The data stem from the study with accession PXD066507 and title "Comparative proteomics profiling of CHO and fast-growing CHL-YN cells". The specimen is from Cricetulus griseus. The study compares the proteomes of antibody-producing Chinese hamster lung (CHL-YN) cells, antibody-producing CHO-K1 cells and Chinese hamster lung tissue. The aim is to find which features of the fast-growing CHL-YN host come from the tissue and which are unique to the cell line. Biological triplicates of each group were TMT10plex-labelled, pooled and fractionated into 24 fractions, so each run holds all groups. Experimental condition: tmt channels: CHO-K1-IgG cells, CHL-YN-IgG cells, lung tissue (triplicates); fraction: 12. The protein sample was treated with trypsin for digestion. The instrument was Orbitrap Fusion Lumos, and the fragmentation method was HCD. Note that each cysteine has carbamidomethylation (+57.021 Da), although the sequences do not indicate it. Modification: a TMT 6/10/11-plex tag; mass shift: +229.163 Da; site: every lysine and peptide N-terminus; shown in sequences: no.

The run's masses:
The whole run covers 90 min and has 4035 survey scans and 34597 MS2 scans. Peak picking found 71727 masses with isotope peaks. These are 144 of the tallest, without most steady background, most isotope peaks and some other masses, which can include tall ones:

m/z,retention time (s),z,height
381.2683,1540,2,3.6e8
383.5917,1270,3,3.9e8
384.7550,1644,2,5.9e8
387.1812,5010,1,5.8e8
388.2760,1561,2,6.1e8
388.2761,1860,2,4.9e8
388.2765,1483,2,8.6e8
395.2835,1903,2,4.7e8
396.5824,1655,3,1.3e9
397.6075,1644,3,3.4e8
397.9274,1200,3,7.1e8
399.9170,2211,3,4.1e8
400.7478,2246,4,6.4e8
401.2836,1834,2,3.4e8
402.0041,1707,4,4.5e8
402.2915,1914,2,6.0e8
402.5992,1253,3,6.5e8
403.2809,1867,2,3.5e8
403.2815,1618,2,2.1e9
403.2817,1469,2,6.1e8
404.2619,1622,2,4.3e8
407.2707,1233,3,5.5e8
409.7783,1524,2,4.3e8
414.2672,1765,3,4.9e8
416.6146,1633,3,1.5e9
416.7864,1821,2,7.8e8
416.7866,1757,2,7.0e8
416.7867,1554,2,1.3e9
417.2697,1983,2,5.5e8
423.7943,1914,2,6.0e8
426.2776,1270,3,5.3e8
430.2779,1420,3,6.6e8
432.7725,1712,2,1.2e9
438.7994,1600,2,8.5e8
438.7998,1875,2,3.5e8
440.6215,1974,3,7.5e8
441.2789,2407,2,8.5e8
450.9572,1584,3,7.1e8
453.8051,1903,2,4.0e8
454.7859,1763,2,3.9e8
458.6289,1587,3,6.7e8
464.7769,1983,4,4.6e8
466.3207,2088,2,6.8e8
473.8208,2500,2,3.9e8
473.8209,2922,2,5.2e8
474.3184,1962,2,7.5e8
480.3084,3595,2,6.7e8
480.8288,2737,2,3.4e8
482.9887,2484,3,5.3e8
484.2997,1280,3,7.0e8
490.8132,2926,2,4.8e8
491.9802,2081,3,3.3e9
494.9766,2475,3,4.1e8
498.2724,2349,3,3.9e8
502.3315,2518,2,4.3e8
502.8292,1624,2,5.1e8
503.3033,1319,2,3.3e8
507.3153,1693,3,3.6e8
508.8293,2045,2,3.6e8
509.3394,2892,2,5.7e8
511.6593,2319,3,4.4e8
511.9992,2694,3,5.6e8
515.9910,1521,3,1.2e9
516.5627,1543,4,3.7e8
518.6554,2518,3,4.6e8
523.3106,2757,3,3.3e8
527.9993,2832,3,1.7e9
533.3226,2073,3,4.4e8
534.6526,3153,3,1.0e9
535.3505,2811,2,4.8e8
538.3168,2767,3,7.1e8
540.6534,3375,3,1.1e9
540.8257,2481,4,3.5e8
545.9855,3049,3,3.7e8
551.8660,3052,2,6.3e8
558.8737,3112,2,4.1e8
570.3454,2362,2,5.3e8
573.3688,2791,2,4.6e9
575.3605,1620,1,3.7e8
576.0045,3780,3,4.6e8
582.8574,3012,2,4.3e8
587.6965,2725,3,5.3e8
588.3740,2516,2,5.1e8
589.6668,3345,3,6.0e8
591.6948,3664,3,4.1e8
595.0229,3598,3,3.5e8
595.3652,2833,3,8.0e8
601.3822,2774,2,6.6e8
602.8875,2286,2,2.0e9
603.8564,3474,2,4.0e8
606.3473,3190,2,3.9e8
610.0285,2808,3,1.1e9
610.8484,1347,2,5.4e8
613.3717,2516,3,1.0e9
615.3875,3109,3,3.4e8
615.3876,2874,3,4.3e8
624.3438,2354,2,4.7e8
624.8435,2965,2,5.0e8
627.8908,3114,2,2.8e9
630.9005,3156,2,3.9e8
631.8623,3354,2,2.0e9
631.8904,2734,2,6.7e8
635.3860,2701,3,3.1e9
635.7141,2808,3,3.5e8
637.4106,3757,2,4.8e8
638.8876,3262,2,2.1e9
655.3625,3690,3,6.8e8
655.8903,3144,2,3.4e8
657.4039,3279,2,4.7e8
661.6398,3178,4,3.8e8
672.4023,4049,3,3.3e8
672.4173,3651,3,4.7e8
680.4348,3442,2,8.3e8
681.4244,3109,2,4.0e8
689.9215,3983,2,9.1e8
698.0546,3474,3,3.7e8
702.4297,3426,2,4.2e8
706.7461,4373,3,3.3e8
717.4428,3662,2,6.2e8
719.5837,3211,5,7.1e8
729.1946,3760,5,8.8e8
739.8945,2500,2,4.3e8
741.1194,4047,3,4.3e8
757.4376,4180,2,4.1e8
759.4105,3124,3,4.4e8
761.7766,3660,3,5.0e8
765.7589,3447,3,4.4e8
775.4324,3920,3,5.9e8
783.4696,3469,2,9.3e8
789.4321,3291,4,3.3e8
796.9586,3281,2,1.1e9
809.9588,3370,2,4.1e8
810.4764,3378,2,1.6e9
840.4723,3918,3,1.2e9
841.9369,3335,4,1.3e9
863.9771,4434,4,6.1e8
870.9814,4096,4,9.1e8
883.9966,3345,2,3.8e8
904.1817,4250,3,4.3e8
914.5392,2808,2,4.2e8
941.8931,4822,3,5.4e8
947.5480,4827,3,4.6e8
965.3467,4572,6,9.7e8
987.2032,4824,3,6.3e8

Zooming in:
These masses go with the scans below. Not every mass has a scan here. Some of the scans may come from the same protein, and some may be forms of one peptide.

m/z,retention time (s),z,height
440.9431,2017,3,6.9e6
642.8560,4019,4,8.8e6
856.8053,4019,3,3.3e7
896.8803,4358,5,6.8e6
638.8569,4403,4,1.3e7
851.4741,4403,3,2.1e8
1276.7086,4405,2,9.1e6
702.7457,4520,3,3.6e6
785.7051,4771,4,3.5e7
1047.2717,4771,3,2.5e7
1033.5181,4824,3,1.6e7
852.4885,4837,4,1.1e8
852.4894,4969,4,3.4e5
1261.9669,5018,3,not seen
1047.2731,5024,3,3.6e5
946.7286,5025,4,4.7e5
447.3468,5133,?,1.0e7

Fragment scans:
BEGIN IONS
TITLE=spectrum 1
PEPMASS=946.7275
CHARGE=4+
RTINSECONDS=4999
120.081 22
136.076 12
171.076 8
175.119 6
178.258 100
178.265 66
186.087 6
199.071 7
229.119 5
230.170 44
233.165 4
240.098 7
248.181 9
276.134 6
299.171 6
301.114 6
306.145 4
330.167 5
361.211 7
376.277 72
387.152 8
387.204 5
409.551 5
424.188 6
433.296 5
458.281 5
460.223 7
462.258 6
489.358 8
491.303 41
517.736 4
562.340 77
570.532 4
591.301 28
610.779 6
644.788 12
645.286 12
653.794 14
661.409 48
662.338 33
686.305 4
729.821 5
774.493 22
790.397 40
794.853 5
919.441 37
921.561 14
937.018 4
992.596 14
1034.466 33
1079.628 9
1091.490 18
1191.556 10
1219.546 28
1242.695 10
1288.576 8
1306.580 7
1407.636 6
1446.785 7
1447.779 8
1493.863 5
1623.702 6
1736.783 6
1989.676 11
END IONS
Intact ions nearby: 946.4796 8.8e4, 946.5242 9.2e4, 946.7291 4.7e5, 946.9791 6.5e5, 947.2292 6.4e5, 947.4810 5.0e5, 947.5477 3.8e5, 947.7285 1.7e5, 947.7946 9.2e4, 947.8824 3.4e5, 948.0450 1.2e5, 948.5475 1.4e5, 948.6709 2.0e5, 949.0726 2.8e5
Peak annotations:
- 120.081: immonium F
- 136.076: immonium Y
- 186.087: int GQ
- 230.170: tag ion
- 276.134: int QF
- 299.171: int IGQ
- 301.114: int DGQ
- 306.145: int SAF
- 330.167: int SEL
- 361.211: b1
- 376.277: y1
- 462.258: b2
- 491.303: y2
- 562.340: y3
- 591.301: b3
- 661.409: y4
- 662.338: b4
- 774.493: y5
- 790.397: b5
- 919.441: b6
- 921.561: y6
- 992.596: y7
- 1034.466: b7
- 1079.628: y8
- 1091.490: b8
- 1191.556: a9
- 1219.546: b9
- 1242.695: y9
- 1288.576: b10-H2O
- 1306.580: b10
- 1407.636: b11
- 1446.785: y11
- 1447.779: y11+i
- 1623.702: b13
- 1736.783: b14
First choice: MTEAQEDGQSTSELIGQFGVGFYSAFLVADK, secure, 99%
Protein: Endoplasmin (Hsp90b1, G3HQM6)

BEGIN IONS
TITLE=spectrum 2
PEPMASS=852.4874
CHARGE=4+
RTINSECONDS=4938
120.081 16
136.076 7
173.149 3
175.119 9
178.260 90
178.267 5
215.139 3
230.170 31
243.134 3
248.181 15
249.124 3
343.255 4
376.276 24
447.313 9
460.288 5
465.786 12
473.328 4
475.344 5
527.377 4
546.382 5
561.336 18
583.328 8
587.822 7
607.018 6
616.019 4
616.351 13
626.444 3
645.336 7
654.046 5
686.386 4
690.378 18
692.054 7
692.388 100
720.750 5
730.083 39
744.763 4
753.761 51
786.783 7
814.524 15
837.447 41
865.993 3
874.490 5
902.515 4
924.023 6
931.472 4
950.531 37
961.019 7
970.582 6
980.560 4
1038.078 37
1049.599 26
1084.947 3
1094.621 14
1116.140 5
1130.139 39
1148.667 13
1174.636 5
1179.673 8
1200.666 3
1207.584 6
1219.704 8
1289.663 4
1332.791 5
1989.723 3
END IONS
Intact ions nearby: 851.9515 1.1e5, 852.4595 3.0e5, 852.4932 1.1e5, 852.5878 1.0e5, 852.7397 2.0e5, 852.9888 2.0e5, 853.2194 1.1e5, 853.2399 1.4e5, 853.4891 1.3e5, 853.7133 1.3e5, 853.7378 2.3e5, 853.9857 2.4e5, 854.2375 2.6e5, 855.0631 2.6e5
Peak annotations:
- 120.081: immonium F
- 175.119: y1
- 215.139: int TL
- 230.170: tag ion
- 460.288: y4
- 465.786: b4²⁺
- 561.336: y5
- 583.328: b9³⁺
- 587.822: b6²⁺
- 616.351: b10³⁺
- 645.336: b7²⁺
- 654.046: b11³⁺
- 690.378: y6
- 692.388: b12³⁺
- 730.083: b13³⁺
- 753.761: b14³⁺
- 786.783: b15³⁺
- 837.447: y7
- 874.490: b9²⁺
- 924.023: b10²⁺
- 950.531: y8
- 980.560: b11²⁺
- 1038.078: b12²⁺
- 1049.599: y9
- 1094.621: b13²⁺
- 1130.139: b14²⁺
- 1148.667: y10
- 1174.636: b6
- 1179.673: b15²⁺
- 1219.704: y11
- 1289.663: b7
- 1332.791: y12
First choice: VKEDEDDKTVLDLAVVLFETATLR, secure, 99%
Protein: Endoplasmin (Hsp90b1, G3HQM6)

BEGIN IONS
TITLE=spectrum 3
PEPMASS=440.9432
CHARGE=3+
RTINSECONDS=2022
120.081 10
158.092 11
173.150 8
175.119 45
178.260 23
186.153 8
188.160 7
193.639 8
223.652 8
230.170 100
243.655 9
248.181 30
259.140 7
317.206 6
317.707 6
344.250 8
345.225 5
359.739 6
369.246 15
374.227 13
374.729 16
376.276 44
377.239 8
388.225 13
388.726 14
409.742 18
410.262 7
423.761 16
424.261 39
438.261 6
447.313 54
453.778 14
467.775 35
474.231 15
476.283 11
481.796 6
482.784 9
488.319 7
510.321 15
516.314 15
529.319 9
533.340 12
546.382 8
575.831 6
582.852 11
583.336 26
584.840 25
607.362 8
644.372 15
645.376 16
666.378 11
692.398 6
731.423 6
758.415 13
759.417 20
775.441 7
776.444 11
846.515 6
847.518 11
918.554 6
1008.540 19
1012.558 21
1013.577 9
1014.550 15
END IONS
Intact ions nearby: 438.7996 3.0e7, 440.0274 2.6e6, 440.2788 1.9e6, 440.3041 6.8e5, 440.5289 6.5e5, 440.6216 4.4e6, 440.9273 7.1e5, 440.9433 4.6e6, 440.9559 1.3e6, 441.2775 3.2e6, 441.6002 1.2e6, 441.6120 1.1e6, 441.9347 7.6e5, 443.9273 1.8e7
Peak annotations:
- 120.081: immonium F
- 193.639: b1²⁺
- 230.170: tag ion
- 376.276: y1
- 388.225: b4²⁺
- 447.313: y2
- 516.314: b2-NH3
- 533.340: b2
- 546.382: y3
- 644.372: b3-NH3
- 758.415: b4-NH3
- 775.441: b4
First choice: RFQNVAK, probable, 85%
Protein: Endoplasmin (Hsp90b1, G3HQM6)

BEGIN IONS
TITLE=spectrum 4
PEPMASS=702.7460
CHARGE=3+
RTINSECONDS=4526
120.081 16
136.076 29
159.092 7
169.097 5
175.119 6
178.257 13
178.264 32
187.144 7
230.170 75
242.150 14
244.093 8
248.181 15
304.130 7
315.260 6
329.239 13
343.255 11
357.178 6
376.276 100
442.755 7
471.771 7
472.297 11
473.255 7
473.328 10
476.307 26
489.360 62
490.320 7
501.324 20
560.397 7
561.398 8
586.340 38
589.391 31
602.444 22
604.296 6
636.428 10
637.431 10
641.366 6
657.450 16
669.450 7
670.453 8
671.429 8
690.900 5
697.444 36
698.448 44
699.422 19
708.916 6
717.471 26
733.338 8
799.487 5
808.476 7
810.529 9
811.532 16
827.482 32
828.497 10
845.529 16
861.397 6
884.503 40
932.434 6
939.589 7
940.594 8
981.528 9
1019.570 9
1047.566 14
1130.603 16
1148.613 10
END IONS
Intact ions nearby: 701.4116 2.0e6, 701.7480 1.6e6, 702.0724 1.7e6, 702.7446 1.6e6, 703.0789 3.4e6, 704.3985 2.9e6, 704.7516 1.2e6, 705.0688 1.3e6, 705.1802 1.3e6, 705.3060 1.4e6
Peak annotations:
- 136.076: immonium Y
- 230.170: tag ion
- 242.150: int LQ
- 244.093: int EN
- 315.260: a1
- 343.255: b1
- 357.178: int ENL
- 376.276: y1
- 472.297: b2
- 489.360: y2
- 586.340: b3
- 602.444: y3
- 671.429: a4
- 699.422: b4
- 717.471: y4
- 799.487: a5
- 827.482: b5
- 828.497: y5-NH3
- 845.529: y5
- 884.503: b6
- 1019.570: a7
- 1047.566: b7
- 1130.603: b8-H2O
- 1148.613: b8
First choice: LENLQGYTLQDLLK, secure, 99%
Protein: Bromodomain-containing protein 4-like (LOC113832785, A0A9J7EYU5)
Likely interfering peptide: LGTPVLQALGDGDFIK/3 at m/z 701.41, with b3 501.324, y3 636.428, b5 697.444, y5 808.476, b6 810.529

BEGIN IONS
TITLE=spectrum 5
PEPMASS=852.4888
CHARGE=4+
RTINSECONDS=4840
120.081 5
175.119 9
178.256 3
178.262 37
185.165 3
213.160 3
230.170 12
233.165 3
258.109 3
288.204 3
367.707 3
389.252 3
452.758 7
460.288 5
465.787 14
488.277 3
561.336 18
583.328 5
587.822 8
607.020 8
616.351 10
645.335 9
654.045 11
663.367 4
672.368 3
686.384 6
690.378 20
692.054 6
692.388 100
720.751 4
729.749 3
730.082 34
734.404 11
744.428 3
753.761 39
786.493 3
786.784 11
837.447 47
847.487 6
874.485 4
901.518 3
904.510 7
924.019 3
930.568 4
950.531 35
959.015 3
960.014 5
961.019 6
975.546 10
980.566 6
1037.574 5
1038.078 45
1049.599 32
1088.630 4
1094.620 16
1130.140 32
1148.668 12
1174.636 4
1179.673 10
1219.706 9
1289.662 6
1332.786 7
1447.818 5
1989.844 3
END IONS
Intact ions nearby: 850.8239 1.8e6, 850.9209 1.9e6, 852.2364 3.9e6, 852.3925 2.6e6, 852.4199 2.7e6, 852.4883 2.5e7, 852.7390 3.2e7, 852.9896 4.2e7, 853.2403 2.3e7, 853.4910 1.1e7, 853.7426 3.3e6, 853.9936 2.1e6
Same precursor as scan 2, but 2 min earlier. Recurring here: that scan's y5, y6, y7, y8, y9, y10, y11 and y12.
Peak annotations:
- 120.081: immonium F
- 175.119: y1
- 185.165: int VL-CO
- 213.160: int VL
- 230.170: tag ion
- 288.204: y2
- 389.252: y3
- 460.288: y4
- 465.787: b4²⁺
- 561.336: y5
- 583.328: b9³⁺
- 587.822: b6²⁺
- 616.351: b10³⁺
- 645.335: b7²⁺
- 654.045: b11³⁺
- 672.368: y6-H2O
- 690.378: y6
- 692.388: b12³⁺
- 730.082: b13³⁺
- 753.761: b14³⁺
- 786.784: b15³⁺
- 837.447: y7
- 874.485: b9²⁺
- 924.019: b10²⁺
- 930.568: b4
- 950.531: y8
- 980.566: b11²⁺
- 1038.078: b12²⁺
- 1049.599: y9
- 1094.620: b13²⁺
- 1130.140: b14²⁺
- 1148.668: y10
- 1174.636: b6
- 1179.673: b15²⁺
- 1219.706: y11
- 1289.662: b7
- 1332.786: y12
- 1447.818: y13
First choice: VKEDEDDKTVLDLAVVLFETATLR, secure, 99%
Protein: Endoplasmin (Hsp90b1, G3HQM6)

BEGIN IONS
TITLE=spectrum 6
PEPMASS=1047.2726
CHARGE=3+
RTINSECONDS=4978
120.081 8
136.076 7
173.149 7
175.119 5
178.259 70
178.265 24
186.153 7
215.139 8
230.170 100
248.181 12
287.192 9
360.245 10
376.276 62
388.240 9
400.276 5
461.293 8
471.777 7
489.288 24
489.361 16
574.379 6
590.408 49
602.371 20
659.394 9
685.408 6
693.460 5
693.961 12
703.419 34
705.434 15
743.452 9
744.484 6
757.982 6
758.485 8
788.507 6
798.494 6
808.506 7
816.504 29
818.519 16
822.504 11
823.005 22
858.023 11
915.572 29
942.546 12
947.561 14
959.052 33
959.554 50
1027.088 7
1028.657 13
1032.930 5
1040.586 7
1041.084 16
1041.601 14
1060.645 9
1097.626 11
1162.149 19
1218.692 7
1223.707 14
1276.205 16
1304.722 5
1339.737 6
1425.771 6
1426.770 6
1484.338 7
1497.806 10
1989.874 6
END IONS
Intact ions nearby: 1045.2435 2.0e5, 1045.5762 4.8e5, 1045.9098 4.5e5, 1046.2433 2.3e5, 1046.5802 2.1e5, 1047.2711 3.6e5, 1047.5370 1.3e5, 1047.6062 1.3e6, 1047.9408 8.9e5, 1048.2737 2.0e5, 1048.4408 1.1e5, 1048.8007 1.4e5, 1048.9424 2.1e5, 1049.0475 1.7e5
Peak annotations:
- 136.076: immonium Y
- 215.139: int TI
- 230.170: tag ion
- 287.192: b1
- 360.245: a2
- 376.276: y1
- 388.240: b2
- 461.293: a3
- 489.288: b3
- 489.361: y2
- 574.379: a4
- 590.408: y3
- 602.371: b4
- 685.408: b5-H2O
- 693.460: b9²⁺
- 703.419: b5
- 705.434: y4
- 757.982: b10²⁺
- 758.485: b10²⁺+i
- 788.507: a6
- 798.494: b6-H2O
- 816.504: b6
- 818.519: y5
- 822.504: b11²⁺
- 823.005: b11²⁺+i
- 858.023: b12²⁺
- 915.572: b7
- 947.561: y6
- 959.052: b14²⁺
- 959.554: b14²⁺+i
- 1028.657: b8
- 1040.586: b15²⁺
- 1041.084: b15²⁺+i
- 1041.601: precursor-NH3³⁺
- 1060.645: y7
- 1223.707: y8
- 1425.771: y10
- 1426.770: y10+i
First choice: GTTITLVLKEEASDYLELDTIK, secure, 99%
Protein: Endoplasmin (Hsp90b1, G3HQM6)

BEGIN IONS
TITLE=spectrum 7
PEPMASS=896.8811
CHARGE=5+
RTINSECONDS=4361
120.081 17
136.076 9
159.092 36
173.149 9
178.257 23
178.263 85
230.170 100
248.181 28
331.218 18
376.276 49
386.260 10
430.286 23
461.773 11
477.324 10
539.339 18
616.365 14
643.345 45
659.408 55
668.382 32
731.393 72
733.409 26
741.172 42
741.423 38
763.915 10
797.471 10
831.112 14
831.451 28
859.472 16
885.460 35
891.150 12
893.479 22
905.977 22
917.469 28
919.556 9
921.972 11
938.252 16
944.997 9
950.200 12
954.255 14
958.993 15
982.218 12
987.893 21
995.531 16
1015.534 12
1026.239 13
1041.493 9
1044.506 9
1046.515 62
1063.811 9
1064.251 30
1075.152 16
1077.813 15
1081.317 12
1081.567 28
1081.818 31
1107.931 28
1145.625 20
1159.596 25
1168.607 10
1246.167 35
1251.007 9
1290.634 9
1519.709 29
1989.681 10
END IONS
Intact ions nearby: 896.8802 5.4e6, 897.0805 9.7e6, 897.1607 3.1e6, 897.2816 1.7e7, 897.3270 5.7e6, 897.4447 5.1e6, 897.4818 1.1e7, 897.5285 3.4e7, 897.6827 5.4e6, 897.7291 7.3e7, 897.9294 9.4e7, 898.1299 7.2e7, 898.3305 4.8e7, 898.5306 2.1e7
Peak annotations:
- 136.076: immonium Y
- 159.092: immonium W
- 230.170: tag ion
- 331.218: b1
- 376.276: y1
- 430.286: b2
- 539.339: y2
- 616.365: b3
- 668.382: y3
- 731.393: b4
- 831.112: y16³⁺
- 831.451: y16³⁺+i
- 893.479: precursor-NH3⁵⁺
- 905.977: y11²⁺
- 917.469: b5
- 950.200: y17³⁺
- 987.893: y18³⁺
- 995.531: b12²⁺
- 1026.239: y19³⁺
- 1041.493: y6
- 1046.515: b6
- 1064.251: y20³⁺
- 1107.931: y21³⁺
- 1145.625: y22³⁺
- 1159.596: b7
- 1246.167: y16²⁺
- 1290.634: b8
- 1519.709: b10
First choice: TVWDWELMNDIKPIWQRPSKEVEEDEYK, secure, 99%
Protein: Endoplasmin (Hsp90b1, G3HQM6)

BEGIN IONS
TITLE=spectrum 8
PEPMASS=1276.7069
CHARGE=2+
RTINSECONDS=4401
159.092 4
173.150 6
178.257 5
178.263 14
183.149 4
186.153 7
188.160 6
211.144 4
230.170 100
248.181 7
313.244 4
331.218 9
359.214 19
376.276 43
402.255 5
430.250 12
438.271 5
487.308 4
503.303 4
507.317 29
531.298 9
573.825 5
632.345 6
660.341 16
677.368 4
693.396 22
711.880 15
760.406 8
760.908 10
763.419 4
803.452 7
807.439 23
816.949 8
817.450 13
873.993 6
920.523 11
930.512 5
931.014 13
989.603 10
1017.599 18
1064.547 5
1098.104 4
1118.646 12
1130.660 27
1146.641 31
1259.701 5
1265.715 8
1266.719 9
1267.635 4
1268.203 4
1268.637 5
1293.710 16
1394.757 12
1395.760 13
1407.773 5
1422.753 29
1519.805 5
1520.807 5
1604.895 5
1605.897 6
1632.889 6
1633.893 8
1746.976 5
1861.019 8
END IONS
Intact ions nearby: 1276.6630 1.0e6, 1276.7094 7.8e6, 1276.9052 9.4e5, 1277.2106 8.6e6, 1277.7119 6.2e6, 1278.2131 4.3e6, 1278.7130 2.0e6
Peak annotations:
- 159.092: immonium W
- 183.149: int PL-CO
- 211.144: int PL
- 230.170: tag ion
- 331.218: a1
- 359.214: b1
- 376.276: y1
- 402.255: a2
- 430.250: b2
- 438.271: int PLLN
- 487.308: int EK
- 503.303: a3
- 507.317: y2
- 531.298: b3
- 632.345: a4
- 660.341: b4
- 693.396: y3
- 711.880: b8²⁺
- 760.406: b9²⁺
- 760.908: b9²⁺+i
- 763.419: int EKEF
- 807.439: y4
- 816.949: b10²⁺
- 817.450: b10²⁺+i
- 920.523: y5
- 930.512: b12²⁺
- 989.603: a5
- 1017.599: b5
- 1118.646: a6
- 1130.660: y7
- 1146.641: b6
- 1259.701: y8
- 1265.715: a7
- 1266.719: a7+i
- 1268.203: precursor-NH3²⁺
- 1293.710: b7
- 1394.757: a8
- 1395.760: a8+i
- 1422.753: b8
- 1519.805: b9
- 1520.807: b9+i
- 1604.895: a10
- 1605.897: a10+i
- 1632.889: b10
- 1633.893: b10+i
First choice: EATEKEFEPLLNWMK, secure, 99%
Protein: Endoplasmin (Hsp90b1, G3HQM6)

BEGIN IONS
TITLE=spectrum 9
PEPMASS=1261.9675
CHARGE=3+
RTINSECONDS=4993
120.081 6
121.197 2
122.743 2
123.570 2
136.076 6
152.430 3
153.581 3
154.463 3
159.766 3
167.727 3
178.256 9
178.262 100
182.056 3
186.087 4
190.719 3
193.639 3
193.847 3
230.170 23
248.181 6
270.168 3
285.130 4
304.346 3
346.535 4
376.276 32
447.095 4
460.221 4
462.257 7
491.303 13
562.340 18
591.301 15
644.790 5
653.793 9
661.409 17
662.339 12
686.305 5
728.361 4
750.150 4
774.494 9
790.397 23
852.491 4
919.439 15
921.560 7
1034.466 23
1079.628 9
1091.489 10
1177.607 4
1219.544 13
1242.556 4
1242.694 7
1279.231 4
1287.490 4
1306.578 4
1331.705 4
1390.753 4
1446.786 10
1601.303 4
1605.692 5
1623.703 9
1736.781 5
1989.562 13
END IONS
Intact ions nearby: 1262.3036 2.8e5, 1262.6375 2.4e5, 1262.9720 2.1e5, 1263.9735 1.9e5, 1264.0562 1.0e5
The same neutral mass as scan 1, in a different charge state and at about the same time. The peaks in common include that scan's y2, y3, y4, y5, y6, y8, y9 and y11.
Peak annotations:
- 120.081: immonium F
- 136.076: immonium Y
- 186.087: int GQ
- 230.170: tag ion
- 376.276: y1
- 462.257: b2
- 491.303: y2
- 562.340: y3
- 591.301: b3
- 661.409: y4
- 662.339: b4
- 774.494: y5
- 790.397: b5
- 919.439: b6
- 921.560: y6
- 1034.466: b7
- 1079.628: y8
- 1091.489: b8
- 1219.544: b9
- 1242.694: y9
- 1306.578: b10
- 1446.786: y11
- 1605.692: b13-H2O
- 1623.703: b13
- 1736.781: b14
First choice: MTEAQEDGQSTSELIGQFGVGFYSAFLVADK, secure, 99%
Protein: Endoplasmin (Hsp90b1, G3HQM6)

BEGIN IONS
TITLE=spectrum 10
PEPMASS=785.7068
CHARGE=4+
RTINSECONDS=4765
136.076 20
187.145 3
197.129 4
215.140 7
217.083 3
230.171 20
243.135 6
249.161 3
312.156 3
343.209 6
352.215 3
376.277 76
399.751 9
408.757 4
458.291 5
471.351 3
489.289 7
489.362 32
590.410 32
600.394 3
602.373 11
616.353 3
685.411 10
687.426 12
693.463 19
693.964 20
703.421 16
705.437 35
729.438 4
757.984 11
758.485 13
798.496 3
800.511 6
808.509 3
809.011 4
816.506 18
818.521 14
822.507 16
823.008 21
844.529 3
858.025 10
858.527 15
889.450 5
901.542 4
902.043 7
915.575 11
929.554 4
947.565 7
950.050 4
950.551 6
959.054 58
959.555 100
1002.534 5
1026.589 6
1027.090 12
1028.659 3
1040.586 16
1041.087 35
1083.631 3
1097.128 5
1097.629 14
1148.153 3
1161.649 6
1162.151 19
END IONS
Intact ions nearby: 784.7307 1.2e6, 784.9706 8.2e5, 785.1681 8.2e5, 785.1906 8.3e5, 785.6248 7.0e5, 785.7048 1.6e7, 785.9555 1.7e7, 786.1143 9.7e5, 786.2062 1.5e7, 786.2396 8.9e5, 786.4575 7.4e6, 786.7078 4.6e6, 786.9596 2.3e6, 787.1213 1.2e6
Same neutral mass as scan 6, in a different charge state, but 4 min earlier. Recurring here: scan 6's b14²⁺, b15²⁺, y1, y2, y3, y4, y5 and y6.
Peak annotations:
- 136.076: immonium Y
- 187.145: int TI-CO
- 197.129: int TI-H2O
- 215.140: int TI
- 217.083: int DT
- 230.171: tag ion
- 243.135: int LE
- 376.277: y1
- 471.351: y2-H2O
- 489.289: b3
- 489.362: y2
- 590.410: y3
- 600.394: int LKE
- 602.373: b4
- 616.353: int KEE
- 685.411: b5-H2O
- 687.426: y4-H2O
- 693.463: b9²⁺
- 693.964: b9²⁺+i
- 703.421: b5
- 705.437: y4
- 729.438: int LKEE
- 757.984: b10²⁺
- 758.485: b10²⁺+i
- 798.496: b6-H2O
- 800.511: y5-H2O
- 816.506: b6
- 818.521: y5
- 822.507: b11²⁺
- 823.008: b11²⁺+i
- 858.025: b12²⁺
- 858.527: b12²⁺+i
- 901.542: b13²⁺
- 902.043: b13²⁺+i
- 915.575: b7
- 929.554: y6-H2O
- 947.565: y6
- 950.050: b14-H2O²⁺
- 950.551: b14-H2O²⁺+i
- 959.054: b14²⁺
- 959.555: b14²⁺+i
- 1028.659: b8
- 1040.586: b15²⁺
- 1041.087: b15²⁺+i
- 1097.128: b16²⁺
- 1097.629: b16²⁺+i
- 1161.649: b17²⁺
First choice: GTTITLVLKEEASDYLELDTIK, secure, 99%
Protein: Endoplasmin (Hsp90b1, G3HQM6)

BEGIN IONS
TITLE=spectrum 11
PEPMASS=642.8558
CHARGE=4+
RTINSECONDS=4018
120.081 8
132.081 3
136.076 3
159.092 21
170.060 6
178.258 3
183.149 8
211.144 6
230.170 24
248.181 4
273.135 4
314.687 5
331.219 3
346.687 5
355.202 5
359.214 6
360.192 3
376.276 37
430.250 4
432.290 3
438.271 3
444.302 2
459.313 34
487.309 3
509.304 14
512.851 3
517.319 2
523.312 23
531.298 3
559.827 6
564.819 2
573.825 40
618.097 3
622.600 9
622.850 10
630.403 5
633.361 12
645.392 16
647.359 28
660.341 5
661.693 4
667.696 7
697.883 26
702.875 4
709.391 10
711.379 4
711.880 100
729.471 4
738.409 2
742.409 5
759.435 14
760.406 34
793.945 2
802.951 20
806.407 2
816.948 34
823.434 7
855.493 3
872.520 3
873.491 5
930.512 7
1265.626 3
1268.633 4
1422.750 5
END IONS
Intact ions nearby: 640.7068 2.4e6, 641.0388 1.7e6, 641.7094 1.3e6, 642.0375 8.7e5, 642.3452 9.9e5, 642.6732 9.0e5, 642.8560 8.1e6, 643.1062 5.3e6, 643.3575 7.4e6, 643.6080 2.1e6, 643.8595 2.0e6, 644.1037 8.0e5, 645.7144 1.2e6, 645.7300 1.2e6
Against scan 8, this peptide measures about 15.99 Da heavier. The peaks in common include scan 8's b3, b4, b8, b8²⁺, b9²⁺, b10²⁺, b12²⁺ and y1. Shifted by that mass: that scan's y2 to 523.312, y3 to 709.391, y4 to 823.434.
Peak annotations:
- 120.081: immonium F
- 159.092: immonium W
- 183.149: int PL-CO
- 211.144: int PL
- 230.170: tag ion
- 331.219: a1
- 346.687: y3-NH3²⁺
- 355.202: y3²⁺
- 359.214: b1
- 376.276: y1
- 430.250: b2
- 438.271: int PLLN
- 459.313: y2-CH4SO
- 487.309: int EK
- 509.304: b5²⁺
- 523.312: y2
- 531.298: b3
- 564.819: b6-H2O²⁺
- 573.825: b6²⁺
- 645.392: y3-CH4SO
- 647.359: b7²⁺
- 660.341: b4
- 702.875: b8-H2O²⁺
- 709.391: y3
- 711.880: b8²⁺
- 759.435: y4-CH4SO
- 760.406: b9²⁺
- 806.407: y4-NH3
- 816.948: b10²⁺
- 823.434: y4
- 872.520: y5-CH4SO
- 873.491: b11²⁺
- 930.512: b12²⁺
- 1422.750: b8
First choice: EATEKEFEPLLNWM(ox)K, secure, 99%
Protein: Endoplasmin (Hsp90b1, G3HQM6)

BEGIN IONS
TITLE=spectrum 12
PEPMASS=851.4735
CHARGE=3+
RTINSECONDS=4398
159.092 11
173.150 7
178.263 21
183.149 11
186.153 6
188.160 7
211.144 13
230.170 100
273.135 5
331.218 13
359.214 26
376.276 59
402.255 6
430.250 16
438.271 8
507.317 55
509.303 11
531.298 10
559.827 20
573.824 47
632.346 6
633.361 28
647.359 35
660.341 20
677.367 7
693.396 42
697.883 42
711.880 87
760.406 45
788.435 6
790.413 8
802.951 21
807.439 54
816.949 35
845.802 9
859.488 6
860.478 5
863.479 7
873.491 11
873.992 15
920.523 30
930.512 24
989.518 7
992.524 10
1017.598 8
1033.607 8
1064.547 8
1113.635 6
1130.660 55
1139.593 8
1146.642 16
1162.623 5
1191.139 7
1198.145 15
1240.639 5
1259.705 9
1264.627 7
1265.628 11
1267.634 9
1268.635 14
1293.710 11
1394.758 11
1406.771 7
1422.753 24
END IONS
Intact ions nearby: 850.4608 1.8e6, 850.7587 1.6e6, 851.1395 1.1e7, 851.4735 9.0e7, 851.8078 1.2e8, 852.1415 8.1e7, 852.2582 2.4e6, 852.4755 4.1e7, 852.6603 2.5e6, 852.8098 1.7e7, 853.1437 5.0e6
Same neutral mass as scan 8, at another charge and at about the same time. Shared peaks include scan 8's b12²⁺, y1, y2, y3, y4, y5, y7 and y8.
Peak annotations:
- 159.092: immonium W
- 183.149: int PL-CO
- 211.144: int PL
- 230.170: tag ion
- 331.218: a1
- 359.214: b1
- 376.276: y1
- 402.255: a2
- 430.250: b2
- 438.271: int PLLN
- 507.317: y2
- 509.303: b5²⁺
- 531.298: b3
- 573.824: b6²⁺
- 632.346: a4
- 647.359: b7²⁺
- 660.341: b4
- 693.396: y3
- 711.880: b8²⁺
- 760.406: b9²⁺
- 790.413: y4-NH3
- 807.439: y4
- 816.949: b10²⁺
- 845.802: precursor-NH3³⁺
- 873.491: b11²⁺
- 873.992: b11²⁺+i
- 920.523: y5
- 930.512: b12²⁺
- 1017.598: b5
- 1033.607: y6
- 1113.635: y7-NH3
- 1130.660: y7
- 1146.642: b6
- 1259.705: y8
- 1293.710: b7
- 1394.758: a8
- 1406.771: y9
- 1422.753: b8
First choice: EATEKEFEPLLNWMK, secure, 99%
Protein: Endoplasmin (Hsp90b1, G3HQM6)

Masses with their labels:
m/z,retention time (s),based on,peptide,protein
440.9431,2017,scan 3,RFQNVAK,Hsp90b1
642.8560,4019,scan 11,EATEKEFEPLLNWM(ox)K,Hsp90b1
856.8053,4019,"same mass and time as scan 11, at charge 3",EATEKEFEPLLNWM(ox)K,Hsp90b1
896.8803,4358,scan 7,TVWDWELMNDIKPIWQRPSKEVEEDEYK,Hsp90b1
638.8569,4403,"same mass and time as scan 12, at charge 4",EATEKEFEPLLNWMK,Hsp90b1
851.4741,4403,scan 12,EATEKEFEPLLNWMK,Hsp90b1
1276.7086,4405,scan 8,EATEKEFEPLLNWMK,Hsp90b1
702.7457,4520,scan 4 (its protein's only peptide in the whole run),LENLQGYTLQDLLK,Bromodomain-containing protein 4-like (A0A9J7EYU5) (rests on one peptide)
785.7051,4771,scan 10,GTTITLVLKEEASDYLELDTIK,Hsp90b1
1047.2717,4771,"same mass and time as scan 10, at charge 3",GTTITLVLKEEASDYLELDTIK,Hsp90b1
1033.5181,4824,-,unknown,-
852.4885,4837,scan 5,VKEDEDDKTVLDLAVVLFETATLR,Hsp90b1
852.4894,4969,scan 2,VKEDEDDKTVLDLAVVLFETATLR,Hsp90b1
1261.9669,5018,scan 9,MTEAQEDGQSTSELIGQFGVGFYSAFLVADK,Hsp90b1
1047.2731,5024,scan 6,GTTITLVLKEEASDYLELDTIK,Hsp90b1
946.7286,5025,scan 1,MTEAQEDGQSTSELIGQFGVGFYSAFLVADK,Hsp90b1
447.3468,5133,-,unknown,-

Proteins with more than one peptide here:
- Scans 1, 2, 3, 5, 6, 7, 8, 9, 10, 11 and 12: 6 peptides of Endoplasmin (Hsp90b1, G3HQM6). These scans cover residues 178-208, 244-265, 329-356, 587-593, 609-623 and 701-724 of its 803 residues.